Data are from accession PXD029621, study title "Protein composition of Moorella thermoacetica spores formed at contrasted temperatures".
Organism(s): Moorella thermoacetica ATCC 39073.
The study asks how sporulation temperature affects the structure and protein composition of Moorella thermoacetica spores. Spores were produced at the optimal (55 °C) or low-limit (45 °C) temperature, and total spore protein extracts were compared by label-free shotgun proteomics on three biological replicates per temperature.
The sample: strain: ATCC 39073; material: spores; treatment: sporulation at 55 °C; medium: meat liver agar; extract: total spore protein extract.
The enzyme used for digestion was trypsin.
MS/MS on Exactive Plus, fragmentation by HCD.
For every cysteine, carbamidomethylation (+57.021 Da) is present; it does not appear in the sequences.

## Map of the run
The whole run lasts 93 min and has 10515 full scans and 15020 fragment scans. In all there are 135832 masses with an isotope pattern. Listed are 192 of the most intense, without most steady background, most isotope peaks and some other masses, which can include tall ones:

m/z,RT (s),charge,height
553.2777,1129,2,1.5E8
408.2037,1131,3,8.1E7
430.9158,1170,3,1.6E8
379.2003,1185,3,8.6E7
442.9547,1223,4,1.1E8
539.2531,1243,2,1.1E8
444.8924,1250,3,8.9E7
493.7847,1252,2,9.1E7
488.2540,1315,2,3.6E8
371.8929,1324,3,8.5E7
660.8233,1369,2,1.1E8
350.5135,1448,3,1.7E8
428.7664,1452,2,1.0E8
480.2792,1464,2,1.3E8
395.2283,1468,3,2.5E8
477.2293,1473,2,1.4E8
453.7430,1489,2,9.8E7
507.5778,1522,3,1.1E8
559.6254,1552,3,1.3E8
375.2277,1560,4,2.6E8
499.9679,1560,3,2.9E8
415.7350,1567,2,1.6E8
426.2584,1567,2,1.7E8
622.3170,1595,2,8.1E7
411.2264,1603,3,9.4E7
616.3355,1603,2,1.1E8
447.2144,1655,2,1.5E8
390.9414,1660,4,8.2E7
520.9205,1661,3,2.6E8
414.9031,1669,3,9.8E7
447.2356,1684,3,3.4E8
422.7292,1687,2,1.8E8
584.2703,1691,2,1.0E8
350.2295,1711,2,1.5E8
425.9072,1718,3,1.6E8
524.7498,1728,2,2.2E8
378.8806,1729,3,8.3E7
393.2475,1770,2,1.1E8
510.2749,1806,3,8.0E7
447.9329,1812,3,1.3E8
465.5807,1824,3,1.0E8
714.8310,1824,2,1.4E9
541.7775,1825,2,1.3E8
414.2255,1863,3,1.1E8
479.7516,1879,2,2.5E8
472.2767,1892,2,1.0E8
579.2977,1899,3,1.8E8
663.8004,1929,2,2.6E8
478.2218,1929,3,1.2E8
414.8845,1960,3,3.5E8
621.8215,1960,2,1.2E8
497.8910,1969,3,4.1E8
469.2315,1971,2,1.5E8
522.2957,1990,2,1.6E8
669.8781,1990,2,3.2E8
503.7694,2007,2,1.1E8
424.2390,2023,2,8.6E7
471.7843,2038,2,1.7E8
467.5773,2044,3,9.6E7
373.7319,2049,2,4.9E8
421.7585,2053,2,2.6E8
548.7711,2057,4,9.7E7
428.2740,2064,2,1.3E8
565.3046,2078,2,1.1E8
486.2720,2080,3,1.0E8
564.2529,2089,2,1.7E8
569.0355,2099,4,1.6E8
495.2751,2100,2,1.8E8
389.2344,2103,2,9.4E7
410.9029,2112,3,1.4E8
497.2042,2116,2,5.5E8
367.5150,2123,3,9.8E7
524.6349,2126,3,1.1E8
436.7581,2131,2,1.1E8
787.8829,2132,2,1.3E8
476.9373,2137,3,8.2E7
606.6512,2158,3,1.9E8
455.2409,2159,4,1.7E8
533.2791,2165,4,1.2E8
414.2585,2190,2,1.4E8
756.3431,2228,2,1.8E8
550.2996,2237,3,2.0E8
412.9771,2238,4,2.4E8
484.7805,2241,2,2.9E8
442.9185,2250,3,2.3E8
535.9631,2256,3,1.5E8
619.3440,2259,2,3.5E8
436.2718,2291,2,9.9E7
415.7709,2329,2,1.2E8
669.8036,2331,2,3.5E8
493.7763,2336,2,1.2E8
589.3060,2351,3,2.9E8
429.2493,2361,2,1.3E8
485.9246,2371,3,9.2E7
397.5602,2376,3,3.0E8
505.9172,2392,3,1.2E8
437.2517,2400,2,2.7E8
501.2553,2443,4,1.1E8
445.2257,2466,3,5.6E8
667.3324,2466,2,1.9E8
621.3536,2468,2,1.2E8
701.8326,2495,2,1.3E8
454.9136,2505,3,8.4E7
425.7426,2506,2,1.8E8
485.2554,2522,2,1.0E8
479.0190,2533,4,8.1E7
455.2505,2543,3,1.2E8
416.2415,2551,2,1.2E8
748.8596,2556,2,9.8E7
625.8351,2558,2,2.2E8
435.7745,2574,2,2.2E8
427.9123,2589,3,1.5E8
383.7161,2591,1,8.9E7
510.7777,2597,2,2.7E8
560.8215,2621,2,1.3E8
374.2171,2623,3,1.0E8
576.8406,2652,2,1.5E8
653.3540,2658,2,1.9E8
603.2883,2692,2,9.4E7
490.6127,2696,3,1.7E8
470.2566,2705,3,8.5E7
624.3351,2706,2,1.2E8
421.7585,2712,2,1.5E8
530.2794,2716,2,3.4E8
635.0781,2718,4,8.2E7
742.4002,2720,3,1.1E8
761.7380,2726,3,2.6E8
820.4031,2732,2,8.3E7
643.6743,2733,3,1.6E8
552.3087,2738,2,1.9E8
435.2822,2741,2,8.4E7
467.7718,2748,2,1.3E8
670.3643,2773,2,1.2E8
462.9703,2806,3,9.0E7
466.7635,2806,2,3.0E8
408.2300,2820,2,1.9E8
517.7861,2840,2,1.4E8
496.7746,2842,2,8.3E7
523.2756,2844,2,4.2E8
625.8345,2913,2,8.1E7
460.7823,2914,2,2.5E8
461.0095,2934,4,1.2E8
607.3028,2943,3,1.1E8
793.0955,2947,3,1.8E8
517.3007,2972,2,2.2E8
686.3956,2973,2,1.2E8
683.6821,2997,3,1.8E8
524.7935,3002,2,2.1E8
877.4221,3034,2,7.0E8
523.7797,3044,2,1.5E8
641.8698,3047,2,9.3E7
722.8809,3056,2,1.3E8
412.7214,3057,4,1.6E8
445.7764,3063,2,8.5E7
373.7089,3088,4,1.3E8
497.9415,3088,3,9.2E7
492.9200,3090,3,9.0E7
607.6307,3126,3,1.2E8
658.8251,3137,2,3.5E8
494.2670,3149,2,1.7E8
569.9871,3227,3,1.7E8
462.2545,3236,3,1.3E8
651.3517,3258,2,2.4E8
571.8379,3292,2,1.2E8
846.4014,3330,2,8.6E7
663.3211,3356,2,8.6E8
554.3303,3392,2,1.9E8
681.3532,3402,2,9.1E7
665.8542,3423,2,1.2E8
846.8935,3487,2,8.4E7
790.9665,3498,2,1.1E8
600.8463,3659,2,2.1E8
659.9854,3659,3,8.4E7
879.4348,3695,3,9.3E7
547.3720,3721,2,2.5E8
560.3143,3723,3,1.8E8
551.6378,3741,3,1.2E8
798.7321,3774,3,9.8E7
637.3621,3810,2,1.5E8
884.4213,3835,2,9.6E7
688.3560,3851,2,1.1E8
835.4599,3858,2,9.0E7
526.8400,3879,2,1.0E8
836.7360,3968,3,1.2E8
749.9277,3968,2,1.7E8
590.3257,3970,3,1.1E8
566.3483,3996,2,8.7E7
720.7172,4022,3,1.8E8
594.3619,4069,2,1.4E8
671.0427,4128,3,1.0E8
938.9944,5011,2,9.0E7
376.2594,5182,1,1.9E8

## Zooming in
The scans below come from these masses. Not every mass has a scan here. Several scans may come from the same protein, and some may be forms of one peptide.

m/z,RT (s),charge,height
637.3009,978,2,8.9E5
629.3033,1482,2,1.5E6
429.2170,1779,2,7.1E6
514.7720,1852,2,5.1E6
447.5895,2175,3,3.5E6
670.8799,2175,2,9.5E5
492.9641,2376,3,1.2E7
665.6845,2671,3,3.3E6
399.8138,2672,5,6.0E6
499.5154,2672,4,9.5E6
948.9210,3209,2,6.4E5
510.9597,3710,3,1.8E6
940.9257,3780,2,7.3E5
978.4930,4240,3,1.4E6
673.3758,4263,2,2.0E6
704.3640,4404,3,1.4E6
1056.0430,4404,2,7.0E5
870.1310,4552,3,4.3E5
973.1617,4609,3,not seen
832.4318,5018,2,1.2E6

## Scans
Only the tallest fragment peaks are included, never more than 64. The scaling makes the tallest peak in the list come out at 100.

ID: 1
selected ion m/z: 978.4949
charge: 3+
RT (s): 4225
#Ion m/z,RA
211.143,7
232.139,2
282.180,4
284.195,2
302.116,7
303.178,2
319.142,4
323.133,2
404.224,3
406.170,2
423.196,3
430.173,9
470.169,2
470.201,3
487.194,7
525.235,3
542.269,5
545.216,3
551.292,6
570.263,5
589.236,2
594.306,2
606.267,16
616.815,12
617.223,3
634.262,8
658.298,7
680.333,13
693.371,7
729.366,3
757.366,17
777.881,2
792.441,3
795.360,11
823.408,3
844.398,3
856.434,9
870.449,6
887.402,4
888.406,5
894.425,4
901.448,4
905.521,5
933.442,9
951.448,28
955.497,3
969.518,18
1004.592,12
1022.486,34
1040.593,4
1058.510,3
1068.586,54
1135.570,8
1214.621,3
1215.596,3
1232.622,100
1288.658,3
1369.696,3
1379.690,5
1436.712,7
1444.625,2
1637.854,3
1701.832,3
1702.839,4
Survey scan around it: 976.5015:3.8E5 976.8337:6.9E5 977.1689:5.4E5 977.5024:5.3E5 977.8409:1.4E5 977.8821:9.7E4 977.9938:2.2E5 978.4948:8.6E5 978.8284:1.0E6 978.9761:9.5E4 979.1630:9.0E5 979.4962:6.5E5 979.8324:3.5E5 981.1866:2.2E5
Fragment assignments: LP internal 211.143, y2 232.139, PIA internal 282.180, PGM(+15.99) internal 302.116, y3 303.178, y4 404.224, PGM(+15.99)Q internal 430.173, PGM(+15.99)QG internal 487.194, PM(+15.99)HY internal 545.216, y5 551.292, y12++ 616.815, PGM(+15.99)QGF internal 634.262, PM(+15.99)HYL internal 658.298, y6 680.333, b6 693.371, PM(+15.99)HYLV internal 757.366, b7-CH4SO 792.441, y7 795.360, b7 856.434, y8 894.425, y18-CH4SO++ 901.448, b8-CH4SO 905.521, y18++ 933.442, y9 951.448, b8 969.518, b9-CH4SO 1004.592, y10 1022.486, a9 1040.593, b9 1068.586, y11 1135.570, y12-H2O 1214.621, y12-NH3 1215.596, y12 1232.622, b12 1369.696, y13 1379.690, y14 1436.712, b15-CH4SO 1637.854, b15 1701.832, b15 M+1 1702.839
Call: VVLPM(+15.99)HYLVPGM(+15.99)QGFPIAGVDEFTAGR, probability 98%
Protein: Zn-dependent hydrolases of the beta-lactamase fold protein (Moth_0731, Q2RKJ0)

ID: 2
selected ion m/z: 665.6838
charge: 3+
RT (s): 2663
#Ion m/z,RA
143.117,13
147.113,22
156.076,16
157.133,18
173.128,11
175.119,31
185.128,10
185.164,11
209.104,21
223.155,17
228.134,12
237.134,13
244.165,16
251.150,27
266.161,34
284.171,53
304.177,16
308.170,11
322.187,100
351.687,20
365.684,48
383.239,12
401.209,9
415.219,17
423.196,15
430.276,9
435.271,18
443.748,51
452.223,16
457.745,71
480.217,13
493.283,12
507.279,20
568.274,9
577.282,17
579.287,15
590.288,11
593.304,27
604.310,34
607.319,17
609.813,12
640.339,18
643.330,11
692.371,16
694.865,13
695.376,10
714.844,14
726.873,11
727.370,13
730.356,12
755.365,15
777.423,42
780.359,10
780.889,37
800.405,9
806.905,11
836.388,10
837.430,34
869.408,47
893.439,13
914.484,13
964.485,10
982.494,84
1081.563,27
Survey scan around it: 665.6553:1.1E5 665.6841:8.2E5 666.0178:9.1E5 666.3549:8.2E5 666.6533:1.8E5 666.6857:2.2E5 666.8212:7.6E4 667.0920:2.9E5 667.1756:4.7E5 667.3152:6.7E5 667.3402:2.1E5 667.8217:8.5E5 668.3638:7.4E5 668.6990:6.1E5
Fragment assignments: y1 147.113, a2 157.133, b2 185.128, AH internal 209.104, HL-CO internal 223.155, LN internal 228.134, HV internal 237.134, HL internal 251.150, y2-H2O 266.161, y2 284.171, b3-H2O 304.177, HLG internal 308.170, b3 322.187, y3 383.239, HLGD internal 423.196, b4 435.271, b9++ 457.745, b10++ 507.279, y16+++ 604.310, b6 607.319, y10++ 609.813, y5 640.339, y12++ 694.865, y6 755.365, b8 777.423, y14++ 780.889, b15++ 806.905, y15++ 837.430, y7 869.408, b9 914.484, y8-H2O 964.485, y8 982.494, y9 1081.563
Call: LAHLGDLGHVLNDEQVHK, probability 99%
Protein: Zn-dependent hydrolases of the beta-lactamase fold protein (Moth_0731, Q2RKJ0)

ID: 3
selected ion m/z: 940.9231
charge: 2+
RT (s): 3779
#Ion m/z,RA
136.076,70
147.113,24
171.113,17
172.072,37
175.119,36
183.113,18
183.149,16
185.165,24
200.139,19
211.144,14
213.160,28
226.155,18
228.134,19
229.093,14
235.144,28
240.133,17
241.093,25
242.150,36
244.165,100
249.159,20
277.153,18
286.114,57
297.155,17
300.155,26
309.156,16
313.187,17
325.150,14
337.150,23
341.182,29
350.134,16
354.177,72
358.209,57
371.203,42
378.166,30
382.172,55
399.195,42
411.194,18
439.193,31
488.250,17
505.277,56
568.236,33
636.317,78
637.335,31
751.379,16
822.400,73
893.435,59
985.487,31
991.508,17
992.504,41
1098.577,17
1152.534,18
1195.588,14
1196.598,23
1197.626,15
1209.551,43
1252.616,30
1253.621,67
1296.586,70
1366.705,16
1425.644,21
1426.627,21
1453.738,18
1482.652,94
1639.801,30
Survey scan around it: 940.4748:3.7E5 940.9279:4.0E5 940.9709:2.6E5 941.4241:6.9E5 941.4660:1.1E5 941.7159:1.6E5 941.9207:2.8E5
Fragment assignments: y1 147.113, LG internal 171.113, b3 172.072, NL-CO internal 200.139, y2-H2O 226.155, NL internal 228.134, GGN internal 229.093, y2 244.165, b4 286.114, LGE internal 300.155, y3-NH3 341.182, y3 358.209, a5 371.203, b5-NH3 382.172, b5 399.195, b6-NH3 439.193, y4-NH3 488.250, y4 505.277, b7-NH3 568.236, y5 636.317, y6 822.400, y7 893.435, y8 992.504, y9 1152.534, y10 1209.551, y11 1296.586, y13 1482.652
Call: GGGNLGESGCVAWMFNPK, probability 99%
Protein: Probable transcriptional regulatory protein Moth_1704 (Moth_1704, Q2RHT3)
Probably co-isolated: IQADSLGGFSLTDEASLR [z=2] - y1 175.119, b2 242.150, b3 313.187, y9 991.508, y11 1195.588, y12 1252.616

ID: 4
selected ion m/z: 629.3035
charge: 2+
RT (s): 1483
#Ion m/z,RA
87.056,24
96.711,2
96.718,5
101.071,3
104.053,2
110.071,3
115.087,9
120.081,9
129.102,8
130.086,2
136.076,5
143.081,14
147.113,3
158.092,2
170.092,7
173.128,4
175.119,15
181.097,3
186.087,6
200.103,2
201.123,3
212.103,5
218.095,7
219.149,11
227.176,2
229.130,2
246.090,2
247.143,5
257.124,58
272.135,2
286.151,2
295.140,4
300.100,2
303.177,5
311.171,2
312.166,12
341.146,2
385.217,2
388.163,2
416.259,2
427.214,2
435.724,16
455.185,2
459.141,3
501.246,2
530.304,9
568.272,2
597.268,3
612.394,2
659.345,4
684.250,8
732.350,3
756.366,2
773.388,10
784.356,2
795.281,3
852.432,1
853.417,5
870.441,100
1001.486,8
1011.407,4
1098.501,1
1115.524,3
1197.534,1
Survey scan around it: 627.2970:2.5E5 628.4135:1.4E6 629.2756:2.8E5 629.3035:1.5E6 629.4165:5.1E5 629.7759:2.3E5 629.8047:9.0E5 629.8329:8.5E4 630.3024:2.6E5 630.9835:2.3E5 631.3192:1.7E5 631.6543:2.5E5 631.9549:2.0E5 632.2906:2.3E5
Fragment assignments: Imm-N 87.056, Imm-Q 101.071, Imm-M 104.053, a2 115.087, b2 143.081, y1-NH3 158.092, y1 175.119, AN internal 186.087, PN internal 212.103, NM-CO internal 218.095, a3 229.130, NM internal 246.090, b3 257.124, y2-NH3 286.151, y2 303.177, PNE internal 341.146, b4 388.163, y3 416.259, y7-NH3++ 427.214, y7++ 435.724, PNEN internal 455.185, y8++ 501.246, y4 530.304, PNENI internal 568.272, y5 659.345, y6-NH3 756.366, y6 773.388, y7-H2O 852.432, y7-NH3 853.417, y7 870.441, y8 1001.486, y9-NH3 1098.501, y9 1115.524
Call: AANMPNENIQR, probability 99%
Protein: Probable transcriptional regulatory protein Moth_1704 (Moth_1704, Q2RHT3)

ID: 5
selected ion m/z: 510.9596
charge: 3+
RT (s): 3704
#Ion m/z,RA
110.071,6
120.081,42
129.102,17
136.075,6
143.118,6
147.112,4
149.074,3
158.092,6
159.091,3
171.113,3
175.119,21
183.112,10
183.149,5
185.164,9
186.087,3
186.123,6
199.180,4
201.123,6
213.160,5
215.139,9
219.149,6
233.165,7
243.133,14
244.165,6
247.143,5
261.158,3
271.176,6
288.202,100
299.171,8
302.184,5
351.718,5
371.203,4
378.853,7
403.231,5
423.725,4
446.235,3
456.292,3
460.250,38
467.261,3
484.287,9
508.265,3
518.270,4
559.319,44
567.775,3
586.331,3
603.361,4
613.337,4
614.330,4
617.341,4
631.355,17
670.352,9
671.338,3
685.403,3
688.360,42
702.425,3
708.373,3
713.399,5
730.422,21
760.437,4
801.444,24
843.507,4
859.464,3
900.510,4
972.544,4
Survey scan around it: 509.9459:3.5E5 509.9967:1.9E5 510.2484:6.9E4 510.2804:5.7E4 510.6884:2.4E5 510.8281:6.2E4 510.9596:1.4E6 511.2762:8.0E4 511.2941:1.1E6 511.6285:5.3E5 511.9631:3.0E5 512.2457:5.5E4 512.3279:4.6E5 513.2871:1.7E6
Fragment assignments: Imm-F 120.081, y1-NH3 158.092, y1 175.119, VL-CO internal 185.164, NA internal 186.087, b2 186.123, VL internal 213.160, LE-CO internal 215.139, FV-CO internal 219.149, IF-CO internal 233.165, LE internal 243.133, FV internal 247.143, IF internal 261.158, y2-NH3 271.176, y2 288.202, NAI internal 299.171, b4 371.203, y3 403.231, NAIF internal 446.235, a5 456.292, y4 460.250, b5-NH3 467.261, b5 484.287, y5 559.319, a6 603.361, b6-NH3 614.330, b6 631.355, y6-H2O 670.352, y6-NH3 671.338, y6 688.360, a7 702.425, b7-NH3 713.399, b7 730.422, y7 801.444, b8 843.507, y8 900.510, b9 972.544
Call: GKNAIFVLEVGDLR, probability 98%
Protein: Zn-dependent hydrolases of the beta-lactamase fold protein (Moth_0731, Q2RKJ0)

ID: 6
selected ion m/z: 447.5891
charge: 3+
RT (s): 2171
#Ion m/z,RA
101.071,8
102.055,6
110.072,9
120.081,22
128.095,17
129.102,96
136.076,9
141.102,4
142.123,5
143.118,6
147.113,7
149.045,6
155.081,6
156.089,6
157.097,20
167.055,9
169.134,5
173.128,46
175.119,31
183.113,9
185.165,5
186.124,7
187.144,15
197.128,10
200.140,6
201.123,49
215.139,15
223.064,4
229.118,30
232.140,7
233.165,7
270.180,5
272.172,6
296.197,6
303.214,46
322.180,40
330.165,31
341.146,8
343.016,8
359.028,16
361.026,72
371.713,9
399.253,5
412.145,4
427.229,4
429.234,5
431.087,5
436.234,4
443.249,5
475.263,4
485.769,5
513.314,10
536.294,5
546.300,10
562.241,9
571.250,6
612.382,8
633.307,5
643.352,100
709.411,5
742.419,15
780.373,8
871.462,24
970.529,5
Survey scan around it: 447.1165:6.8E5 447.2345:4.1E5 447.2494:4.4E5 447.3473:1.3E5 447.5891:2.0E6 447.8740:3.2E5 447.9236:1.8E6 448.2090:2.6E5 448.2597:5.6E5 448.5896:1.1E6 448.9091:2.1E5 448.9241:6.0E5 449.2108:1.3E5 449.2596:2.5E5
Fragment assignments: Imm-E 102.055, a2 129.102, b2 157.097, VP-CO internal 169.134, TV-CO internal 173.128, y1 175.119, TV-H2O internal 183.113, IT-CO internal 187.144, VP internal 197.128, TV internal 201.123, IT internal 215.139, VE internal 229.118, b3 270.180, y2 303.214, y6++ 322.180, TVE internal 330.165, PAGD internal 341.146, y7++ 371.713, y8-H2O++ 427.229, TVEV internal 429.234, y8++ 436.234, ITVE internal 443.249, y4 475.263, y9++ 485.769, y10++ 536.294, y5 546.300, y6 643.352, y7 742.419, y8 871.462, y9 970.529
Call: GVITVEVPAGDKR, probability 99%
Protein: Probable transcriptional regulatory protein Moth_1704 (Moth_1704, Q2RHT3)

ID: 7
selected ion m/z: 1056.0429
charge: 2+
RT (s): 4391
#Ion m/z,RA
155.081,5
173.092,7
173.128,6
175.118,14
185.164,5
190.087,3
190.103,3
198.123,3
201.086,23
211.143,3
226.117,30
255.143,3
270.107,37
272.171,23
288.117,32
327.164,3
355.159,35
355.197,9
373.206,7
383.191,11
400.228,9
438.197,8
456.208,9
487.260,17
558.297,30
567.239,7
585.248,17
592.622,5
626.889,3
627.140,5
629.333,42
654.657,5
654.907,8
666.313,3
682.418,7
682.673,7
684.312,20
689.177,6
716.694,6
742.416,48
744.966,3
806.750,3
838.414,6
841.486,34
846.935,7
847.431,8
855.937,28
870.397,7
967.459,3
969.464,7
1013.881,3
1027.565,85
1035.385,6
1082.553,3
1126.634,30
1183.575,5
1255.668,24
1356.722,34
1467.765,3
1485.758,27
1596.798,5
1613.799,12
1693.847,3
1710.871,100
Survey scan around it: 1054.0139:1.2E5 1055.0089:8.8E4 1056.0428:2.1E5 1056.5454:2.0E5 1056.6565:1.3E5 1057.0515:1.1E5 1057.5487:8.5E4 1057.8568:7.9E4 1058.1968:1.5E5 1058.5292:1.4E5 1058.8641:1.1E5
Fragment assignments: a2 173.092, y1 175.118, PQ-CO internal 198.123, b2 201.086, LP internal 211.143, PQ internal 226.117, y2-NH3 255.143, b3-H2O 270.107, y2 272.171, b3 288.117, PQE internal 355.159, b4-H2O 383.191, y3 400.228, PQET internal 456.208, y4 487.260, y5 558.297, PQETE internal 585.248, y6 629.333, PQETEV internal 684.312, y7 742.416, y8 841.486, y15-H2O++ 846.935, y15-NH3++ 847.431, y15++ 855.937, y9 1027.565, y10 1126.634, y11 1255.668, y12 1356.722, y13 1485.758, y14-NH3 1596.798, b16-H2O 1693.847, y15 1710.871
Call: AESLPQETEVWVLAASQPR, probability 99%
Protein: Zn-dependent hydrolases of the beta-lactamase fold protein (Moth_0731, Q2RKJ0)

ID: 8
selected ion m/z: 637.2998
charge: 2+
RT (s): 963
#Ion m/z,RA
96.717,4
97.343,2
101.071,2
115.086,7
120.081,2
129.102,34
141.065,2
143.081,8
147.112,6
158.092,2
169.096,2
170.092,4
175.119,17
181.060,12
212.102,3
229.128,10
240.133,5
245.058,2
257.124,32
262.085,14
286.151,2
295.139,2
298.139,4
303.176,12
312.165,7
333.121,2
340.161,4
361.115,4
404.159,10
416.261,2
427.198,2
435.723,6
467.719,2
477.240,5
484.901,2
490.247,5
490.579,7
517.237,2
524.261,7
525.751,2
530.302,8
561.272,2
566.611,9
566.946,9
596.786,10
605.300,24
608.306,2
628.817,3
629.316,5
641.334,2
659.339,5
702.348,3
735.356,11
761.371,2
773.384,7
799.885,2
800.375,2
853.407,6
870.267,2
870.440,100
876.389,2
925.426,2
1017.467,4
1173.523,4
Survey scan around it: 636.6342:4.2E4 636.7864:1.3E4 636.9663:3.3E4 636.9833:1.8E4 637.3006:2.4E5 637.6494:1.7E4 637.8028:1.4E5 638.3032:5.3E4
Against scan 4, the neutral mass is about 15.99 Da heavier. Recurring here: that scan's y1, y2, y3, y4, y5, y6, y7 and y7++. Shifted by that mass: scan 4's b4 to 404.159, y8 to 1017.467.
Fragment assignments: Imm-Q 101.071, a2 115.086, b2 143.081, y1-NH3 158.092, y1 175.119, PN internal 212.102, a3 229.128, b3 257.124, NM(+15.99) internal 262.085, y2-NH3 286.151, y2 303.176, ANM(+15.99) internal 333.121, b4-CH4SO 340.161, b4 404.159, y3 416.261, y7++ 435.723, y4 530.302, precursor-CH4SO++ 605.300, y5-H2O 641.334, y5 659.339, y6 773.384, y7-NH3 853.407, y7 870.440, y8 1017.467
Call: AANM(+15.99)PNENIQR, probability 99%
Protein: Probable transcriptional regulatory protein Moth_1704 (Moth_1704, Q2RHT3)

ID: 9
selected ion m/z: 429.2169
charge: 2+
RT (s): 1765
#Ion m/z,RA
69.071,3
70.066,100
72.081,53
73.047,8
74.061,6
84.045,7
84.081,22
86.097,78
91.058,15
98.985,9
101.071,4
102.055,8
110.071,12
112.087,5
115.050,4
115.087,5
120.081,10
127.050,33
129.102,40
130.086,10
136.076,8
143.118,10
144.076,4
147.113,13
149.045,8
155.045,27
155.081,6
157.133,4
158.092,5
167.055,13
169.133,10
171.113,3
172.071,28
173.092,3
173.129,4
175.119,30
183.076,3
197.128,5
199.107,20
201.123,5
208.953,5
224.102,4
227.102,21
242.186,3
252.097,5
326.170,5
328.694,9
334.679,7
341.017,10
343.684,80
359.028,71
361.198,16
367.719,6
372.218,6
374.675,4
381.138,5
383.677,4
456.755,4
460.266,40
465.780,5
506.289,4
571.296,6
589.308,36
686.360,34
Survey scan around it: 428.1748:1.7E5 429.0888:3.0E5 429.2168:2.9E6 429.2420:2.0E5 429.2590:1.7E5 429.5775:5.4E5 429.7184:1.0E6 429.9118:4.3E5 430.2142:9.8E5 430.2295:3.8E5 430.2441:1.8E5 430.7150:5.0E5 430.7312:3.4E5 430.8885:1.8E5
Fragment assignments: Imm-P 70.066, Imm-V 72.081, Imm-E-H2O 84.045, Imm-E 102.055, Imm-R-NH3 112.087, a2 144.076, b2-NH3 155.045, y1-NH3 158.092, b2 172.071, y1 175.119, PE-CO internal 199.107, PE internal 227.102, b3-NH3 252.097, PEV internal 326.170, y5-H2O++ 334.679, y5++ 343.684, y2 361.198, b4-NH3 381.138, y3 460.266, y4-H2O 571.296, y4 589.308, y5 686.360
Call: GNPEVWR, probability 99%
Protein: Zn-dependent hydrolases of the beta-lactamase fold protein (Moth_0731, Q2RKJ0)

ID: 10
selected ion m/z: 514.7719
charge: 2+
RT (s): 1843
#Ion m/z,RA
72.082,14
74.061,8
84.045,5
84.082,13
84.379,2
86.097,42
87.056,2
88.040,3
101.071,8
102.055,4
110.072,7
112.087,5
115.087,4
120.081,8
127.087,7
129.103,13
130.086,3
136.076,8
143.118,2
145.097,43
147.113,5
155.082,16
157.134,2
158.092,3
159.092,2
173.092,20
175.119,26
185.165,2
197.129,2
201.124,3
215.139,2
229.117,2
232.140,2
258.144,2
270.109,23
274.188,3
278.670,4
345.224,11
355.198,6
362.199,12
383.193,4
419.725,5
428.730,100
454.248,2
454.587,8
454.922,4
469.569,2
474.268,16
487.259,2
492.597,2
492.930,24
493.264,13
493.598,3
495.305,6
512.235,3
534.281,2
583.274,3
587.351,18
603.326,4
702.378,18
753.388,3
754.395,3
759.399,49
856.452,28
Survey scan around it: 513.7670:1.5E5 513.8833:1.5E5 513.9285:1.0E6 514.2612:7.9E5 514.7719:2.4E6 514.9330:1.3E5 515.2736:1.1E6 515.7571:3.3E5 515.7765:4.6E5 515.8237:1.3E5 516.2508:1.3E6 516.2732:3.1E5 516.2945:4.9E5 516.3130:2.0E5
Fragment assignments: Imm-V 72.082, a1 74.061, Imm-E-H2O 84.045, Imm-L/I 86.097, Imm-D 88.040, Imm-E 102.055, Imm-R-NH3 112.087, a2 145.097, b2-H2O 155.082, y1-NH3 158.092, b2 173.092, y1 175.119, DL-CO internal 201.124, DL internal 229.117, PGD internal 270.109, y2 274.188, y3 345.224, PGDL internal 383.193, y8-H2O++ 419.725, y8++ 428.730, y4 474.268, PGDLE internal 512.235, PGDLEA internal 583.274, y5 587.351, y6 702.378, y7 759.399, y8 856.452
Call: TAPGDLEAVR, probability 99%
Protein: Probable transcriptional regulatory protein Moth_1704 (Moth_1704, Q2RHT3)

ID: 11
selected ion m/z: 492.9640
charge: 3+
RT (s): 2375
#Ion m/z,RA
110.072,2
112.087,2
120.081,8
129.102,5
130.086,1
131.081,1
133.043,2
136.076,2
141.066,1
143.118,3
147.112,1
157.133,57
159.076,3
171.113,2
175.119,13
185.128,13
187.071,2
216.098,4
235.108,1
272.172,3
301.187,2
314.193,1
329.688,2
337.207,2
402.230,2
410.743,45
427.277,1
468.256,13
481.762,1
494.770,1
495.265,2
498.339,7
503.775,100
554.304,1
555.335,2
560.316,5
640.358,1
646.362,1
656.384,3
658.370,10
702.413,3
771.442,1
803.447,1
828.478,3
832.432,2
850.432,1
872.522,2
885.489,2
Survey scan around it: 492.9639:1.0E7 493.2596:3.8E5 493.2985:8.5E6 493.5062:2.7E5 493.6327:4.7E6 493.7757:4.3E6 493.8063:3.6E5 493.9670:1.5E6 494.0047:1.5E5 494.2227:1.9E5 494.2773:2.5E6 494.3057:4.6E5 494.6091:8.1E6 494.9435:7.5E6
Fragment assignments: nothing assigned
Call: no peptide assigned

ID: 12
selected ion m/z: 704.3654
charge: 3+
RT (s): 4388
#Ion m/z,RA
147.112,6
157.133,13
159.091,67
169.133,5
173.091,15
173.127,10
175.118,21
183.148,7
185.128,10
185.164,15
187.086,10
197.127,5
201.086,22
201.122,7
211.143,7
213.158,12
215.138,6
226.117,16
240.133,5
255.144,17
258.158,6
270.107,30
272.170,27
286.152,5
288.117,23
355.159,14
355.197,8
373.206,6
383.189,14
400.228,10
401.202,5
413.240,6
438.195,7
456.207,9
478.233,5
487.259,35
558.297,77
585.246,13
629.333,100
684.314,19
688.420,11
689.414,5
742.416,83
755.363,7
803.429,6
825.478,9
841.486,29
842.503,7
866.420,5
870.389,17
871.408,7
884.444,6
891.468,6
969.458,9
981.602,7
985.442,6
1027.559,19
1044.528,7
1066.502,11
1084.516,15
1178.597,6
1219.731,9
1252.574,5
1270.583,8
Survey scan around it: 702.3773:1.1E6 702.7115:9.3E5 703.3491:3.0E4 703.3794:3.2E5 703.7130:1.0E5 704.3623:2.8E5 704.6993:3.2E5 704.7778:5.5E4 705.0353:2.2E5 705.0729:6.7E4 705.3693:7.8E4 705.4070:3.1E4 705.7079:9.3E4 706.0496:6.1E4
The same neutral mass as scan 7, in a different charge state and at about the same time. The peaks in common include scan 7's y2, y3, y4, y5, y6, y7, y8 and y9.
Fragment assignments: LA-CO internal 157.133, Imm-W 159.091, a2 173.091, SL-CO internal 173.127, y1 175.118, LP-CO internal 183.148, LA internal 185.128, VL-CO internal 185.164, b2 201.086, SL internal 201.122, LP internal 211.143, VL internal 213.158, PQ internal 226.117, y2-NH3 255.144, VW-CO internal 258.158, b3-H2O 270.107, y2 272.170, VW internal 286.152, b3 288.117, PQE internal 355.159, a4 373.206, b4-H2O 383.189, y3 400.228, b4 401.202, PQET internal 456.207, y4 487.259, y5 558.297, PQETE internal 585.246, y6 629.333, PQETEV internal 684.314, y7 742.416, y8 841.486, b9 985.442, y9 1027.559, b10-H2O 1066.502, b10 1084.516, b11-H2O 1252.574, b11 1270.583
Call: AESLPQETEVWVLAASQPR, probability 99%
Protein: Zn-dependent hydrolases of the beta-lactamase fold protein (Moth_0731, Q2RKJ0)

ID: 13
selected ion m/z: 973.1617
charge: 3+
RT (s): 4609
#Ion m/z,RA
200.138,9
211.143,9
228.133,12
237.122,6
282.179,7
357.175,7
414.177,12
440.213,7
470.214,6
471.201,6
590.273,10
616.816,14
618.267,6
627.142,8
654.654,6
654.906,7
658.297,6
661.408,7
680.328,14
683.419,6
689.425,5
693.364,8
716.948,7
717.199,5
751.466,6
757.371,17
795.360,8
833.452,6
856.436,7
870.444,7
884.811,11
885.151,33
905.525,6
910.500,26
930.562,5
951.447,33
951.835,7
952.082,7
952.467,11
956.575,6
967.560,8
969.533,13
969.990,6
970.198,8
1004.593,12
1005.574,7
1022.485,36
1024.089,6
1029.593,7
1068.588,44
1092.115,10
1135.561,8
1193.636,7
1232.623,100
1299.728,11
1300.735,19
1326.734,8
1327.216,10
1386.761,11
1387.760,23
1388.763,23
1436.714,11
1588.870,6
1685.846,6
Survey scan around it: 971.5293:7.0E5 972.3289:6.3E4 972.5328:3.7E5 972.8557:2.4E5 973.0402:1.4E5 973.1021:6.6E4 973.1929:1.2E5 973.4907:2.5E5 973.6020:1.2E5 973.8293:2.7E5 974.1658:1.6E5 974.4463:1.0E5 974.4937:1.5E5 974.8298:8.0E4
Relative to scan 1, this peptide measures about 16.00 Da lighter. Recurring here: that scan's y6, y7, y9, y10, y11, y12, y12++ and y14. Shifted by that mass: scan 1's b15 to 1685.846.
Fragment assignments: AGV internal 228.133, PIA internal 282.179, PGMQ internal 414.177, PGMQG internal 471.201, y12++ 616.816, PGMQGF internal 618.267, PM(+15.99)HYL internal 658.297, y6 680.328, b6 693.364, PM(+15.99)HYLV internal 757.371, y7 795.360, b7 856.436, b8-CH4SO 905.525, y9 951.447, b9-CH4SO 1004.593, y10 1022.485, b9 1068.588, y11 1135.561, y12 1232.623, y14 1436.714, b15 1685.846
Call: VVLPM(+15.99)HYLVPGMQGFPIAGVDEFTAGR, probability 90%
Protein: Zn-dependent hydrolases of the beta-lactamase fold protein (Moth_0731, Q2RKJ0)

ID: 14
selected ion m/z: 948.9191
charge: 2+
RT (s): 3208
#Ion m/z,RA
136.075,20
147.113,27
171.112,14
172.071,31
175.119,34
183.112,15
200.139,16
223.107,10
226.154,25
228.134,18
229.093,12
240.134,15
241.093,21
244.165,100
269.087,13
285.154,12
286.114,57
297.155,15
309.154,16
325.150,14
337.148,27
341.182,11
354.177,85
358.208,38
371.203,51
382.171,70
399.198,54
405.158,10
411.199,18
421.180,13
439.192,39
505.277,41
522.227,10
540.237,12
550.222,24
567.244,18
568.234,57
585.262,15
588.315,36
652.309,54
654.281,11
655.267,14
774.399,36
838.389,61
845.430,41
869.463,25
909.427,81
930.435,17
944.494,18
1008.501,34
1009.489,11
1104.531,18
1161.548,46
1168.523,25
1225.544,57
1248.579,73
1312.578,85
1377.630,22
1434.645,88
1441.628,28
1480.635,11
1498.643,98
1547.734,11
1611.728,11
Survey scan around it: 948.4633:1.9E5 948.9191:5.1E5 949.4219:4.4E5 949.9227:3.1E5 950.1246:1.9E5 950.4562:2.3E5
Against scan 3, this peptide measures about 15.99 Da heavier. Recurring here: that scan's b3, b4, b5, y1, y2, y3 and y4. Shifted by that mass: that scan's y5 to 652.309, y6 to 838.389, y7 to 909.427, y8 to 1008.501, y9 to 1168.523.
Fragment assignments: y1 147.113, LG internal 171.112, b3 172.071, NL-CO internal 200.139, y2-H2O 226.154, NL internal 228.134, GGN internal 229.093, y2 244.165, b4-NH3 269.087, GNL internal 285.154, b4 286.114, y3-NH3 341.182, y3 358.208, a5 371.203, b5-NH3 382.171, b5 399.198, AWM(+15.99) internal 405.158, b6-NH3 439.192, y4 505.277, b7-NH3 568.234, b7 585.262, y5-CH4SO 588.315, y5 652.309, b8-H2O 654.281, b8-NH3 655.267, y6 838.389, y7-CH4SO 845.430, y7 909.427, y8-CH4SO 944.494, y8 1008.501, y9-CH4SO 1104.531, y10-CH4SO 1161.548, y9 1168.523, y10 1225.544, y11-CH4SO 1248.579, y11 1312.578, y12-CH4SO 1377.630, y13-CH4SO 1434.645, y12 1441.628, y13-H2O 1480.635, y13 1498.643, y14-CH4SO 1547.734, y14 1611.728
Call: GGGNLGESGCVAWM(+15.99)FNPK, probability 99%
Protein: Probable transcriptional regulatory protein Moth_1704 (Moth_1704, Q2RHT3)

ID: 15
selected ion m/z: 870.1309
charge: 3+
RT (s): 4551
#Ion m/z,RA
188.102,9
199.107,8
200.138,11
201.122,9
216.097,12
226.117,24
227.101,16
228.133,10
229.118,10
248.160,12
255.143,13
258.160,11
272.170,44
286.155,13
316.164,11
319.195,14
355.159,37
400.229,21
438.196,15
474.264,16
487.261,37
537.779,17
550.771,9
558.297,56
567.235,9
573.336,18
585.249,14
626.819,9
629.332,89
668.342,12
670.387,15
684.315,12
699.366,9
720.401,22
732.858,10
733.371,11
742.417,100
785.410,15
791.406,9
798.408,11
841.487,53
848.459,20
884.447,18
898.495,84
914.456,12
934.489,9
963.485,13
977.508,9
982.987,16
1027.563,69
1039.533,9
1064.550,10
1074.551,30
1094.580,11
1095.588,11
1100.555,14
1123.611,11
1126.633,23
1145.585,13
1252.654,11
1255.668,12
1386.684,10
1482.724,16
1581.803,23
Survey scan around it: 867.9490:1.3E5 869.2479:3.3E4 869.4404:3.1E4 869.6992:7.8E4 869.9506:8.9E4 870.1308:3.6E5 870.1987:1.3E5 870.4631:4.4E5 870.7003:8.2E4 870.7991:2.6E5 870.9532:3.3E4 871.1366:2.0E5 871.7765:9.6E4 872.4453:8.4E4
Compared with scan 12, the neutral mass is about 497.30 Da heavier. The peaks in common include scan 12's y2, y3, y4, y5, y6, y7, y8 and y9. Shifted by that mass: that scan's b3 to 785.410 (b7 here), b4 to 898.495 (b8 here), b9 to 1482.724 (b13 here), b10 to 1581.803 (b14 here).
Fragment assignments: SQ-CO internal 188.102, a2 201.122, SQ internal 216.097, PQ internal 226.117, b2 229.118, y2-NH3 255.143, VW-CO internal 258.160, y2 272.170, VW internal 286.155, PQE internal 355.159, y3 400.229, y4 487.261, y5 558.297, PQETE internal 585.249, b11++ 626.819, y6 629.332, b12-H2O++ 668.342, PQETEV internal 684.315, b13-H2O++ 732.858, y7 742.417, b7 785.410, b14++ 791.406, y14-H2O++ 798.408, y8 841.487, b15++ 884.447, b8 898.495, y9 1027.563, b10 1123.611, y10 1126.633, b11 1252.654, y11 1255.668, b13 1482.724, b14 1581.803
Call: IDLRAESLPQETEVWVLAASQPR, probability 99%
Protein: Zn-dependent hydrolases of the beta-lactamase fold protein (Moth_0731, Q2RKJ0)

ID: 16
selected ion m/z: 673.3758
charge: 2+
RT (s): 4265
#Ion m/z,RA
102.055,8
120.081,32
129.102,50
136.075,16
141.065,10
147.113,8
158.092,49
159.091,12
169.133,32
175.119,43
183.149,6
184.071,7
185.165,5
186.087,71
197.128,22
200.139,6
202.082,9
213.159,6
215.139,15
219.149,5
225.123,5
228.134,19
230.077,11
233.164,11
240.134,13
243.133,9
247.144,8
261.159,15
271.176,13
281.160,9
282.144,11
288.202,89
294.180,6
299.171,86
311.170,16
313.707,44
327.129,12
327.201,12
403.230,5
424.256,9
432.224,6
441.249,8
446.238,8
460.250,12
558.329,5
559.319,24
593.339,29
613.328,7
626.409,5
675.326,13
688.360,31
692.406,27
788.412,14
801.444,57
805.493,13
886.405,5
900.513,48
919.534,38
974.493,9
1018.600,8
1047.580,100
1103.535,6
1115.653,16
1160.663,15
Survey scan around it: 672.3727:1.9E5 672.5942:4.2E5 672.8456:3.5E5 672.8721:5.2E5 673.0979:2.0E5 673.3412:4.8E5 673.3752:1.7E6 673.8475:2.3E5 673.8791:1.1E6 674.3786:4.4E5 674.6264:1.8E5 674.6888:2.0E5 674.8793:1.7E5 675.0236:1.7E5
Against scan 5, the neutral mass is about 185.12 Da lighter. Recurring here: that scan's y1, y2, y3, y4, y5, y6, y7 and y8. Shifted by that mass: that scan's b4 to 186.087 (b2 here), b5 to 299.171 (b3 here), b6 to 446.238 (b4 here).
Fragment assignments: Imm-E 102.055, Imm-F 120.081, a2 158.092, y1 175.119, VL-CO internal 185.165, b2 186.087, VL internal 213.159, LE-CO internal 215.139, FV-CO internal 219.149, LE-H2O internal 225.123, IF-CO internal 233.164, LE internal 243.133, FV internal 247.144, IF internal 261.159, a3 271.176, b3-H2O 281.160, b3-NH3 282.144, y2 288.202, b3 299.171, y3 403.230, b4 446.238, y4 460.250, y5 559.319, y6 688.360, y7 801.444, y8 900.513, y9 1047.580, y10 1160.663
Call: NAIFVLEVGDLR, probability 99%
Protein: Zn-dependent hydrolases of the beta-lactamase fold protein (Moth_0731, Q2RKJ0)

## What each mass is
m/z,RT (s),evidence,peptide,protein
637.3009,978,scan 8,AANM(+15.99)PNENIQR,Moth_1704
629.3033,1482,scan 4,AANMPNENIQR,Moth_1704
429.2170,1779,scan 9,GNPEVWR,Zn-dependent hydrolases of the beta-lactamase fold protein (Q2RKJ0)
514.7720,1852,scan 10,TAPGDLEAVR,Moth_1704
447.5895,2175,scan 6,GVITVEVPAGDKR,Moth_1704
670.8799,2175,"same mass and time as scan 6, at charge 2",GVITVEVPAGDKR,Moth_1704
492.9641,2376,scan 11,not assigned,-
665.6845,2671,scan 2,LAHLGDLGHVLNDEQVHK,Zn-dependent hydrolases of the beta-lactamase fold protein (Q2RKJ0)
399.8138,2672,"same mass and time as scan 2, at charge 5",LAHLGDLGHVLNDEQVHK,Zn-dependent hydrolases of the beta-lactamase fold protein (Q2RKJ0)
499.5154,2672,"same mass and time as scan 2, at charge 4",LAHLGDLGHVLNDEQVHK,Zn-dependent hydrolases of the beta-lactamase fold protein (Q2RKJ0)
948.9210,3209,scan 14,GGGNLGESGCVAWM(+15.99)FNPK,Moth_1704
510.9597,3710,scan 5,GKNAIFVLEVGDLR,Zn-dependent hydrolases of the beta-lactamase fold protein (Q2RKJ0)
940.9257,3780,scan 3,GGGNLGESGCVAWMFNPK,Moth_1704
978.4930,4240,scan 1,VVLPM(+15.99)HYLVPGM(+15.99)QGFPIAGVDEFTAGR,Zn-dependent hydrolases of the beta-lactamase fold protein (Q2RKJ0)
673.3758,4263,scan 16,NAIFVLEVGDLR,Zn-dependent hydrolases of the beta-lactamase fold protein (Q2RKJ0)
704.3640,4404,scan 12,AESLPQETEVWVLAASQPR,Zn-dependent hydrolases of the beta-lactamase fold protein (Q2RKJ0)
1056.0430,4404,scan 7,AESLPQETEVWVLAASQPR,Zn-dependent hydrolases of the beta-lactamase fold protein (Q2RKJ0)
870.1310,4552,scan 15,IDLRAESLPQETEVWVLAASQPR,Zn-dependent hydrolases of the beta-lactamase fold protein (Q2RKJ0)
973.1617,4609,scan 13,VVLPM(+15.99)HYLVPGMQGFPIAGVDEFTAGR,Zn-dependent hydrolases of the beta-lactamase fold protein (Q2RKJ0)
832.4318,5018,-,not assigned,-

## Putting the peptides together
- Scans 1, 2, 5, 7, 9, 12, 13, 15 and 16: 7 peptides of Zn-dependent hydrolases of the beta-lactamase fold protein (Moth_0731, Q2RKJ0). These scans cover residues 57-63, 99-130, 163-189 and 200-222 of its 223 residues.
- Scans 3, 4, 6, 8, 10 and 14: 4 peptides of Probable transcriptional regulatory protein Moth_1704 (Moth_1704, Q2RHT3). These scans cover residues 58-68, 120-150 and 177-186 of its 252 residues.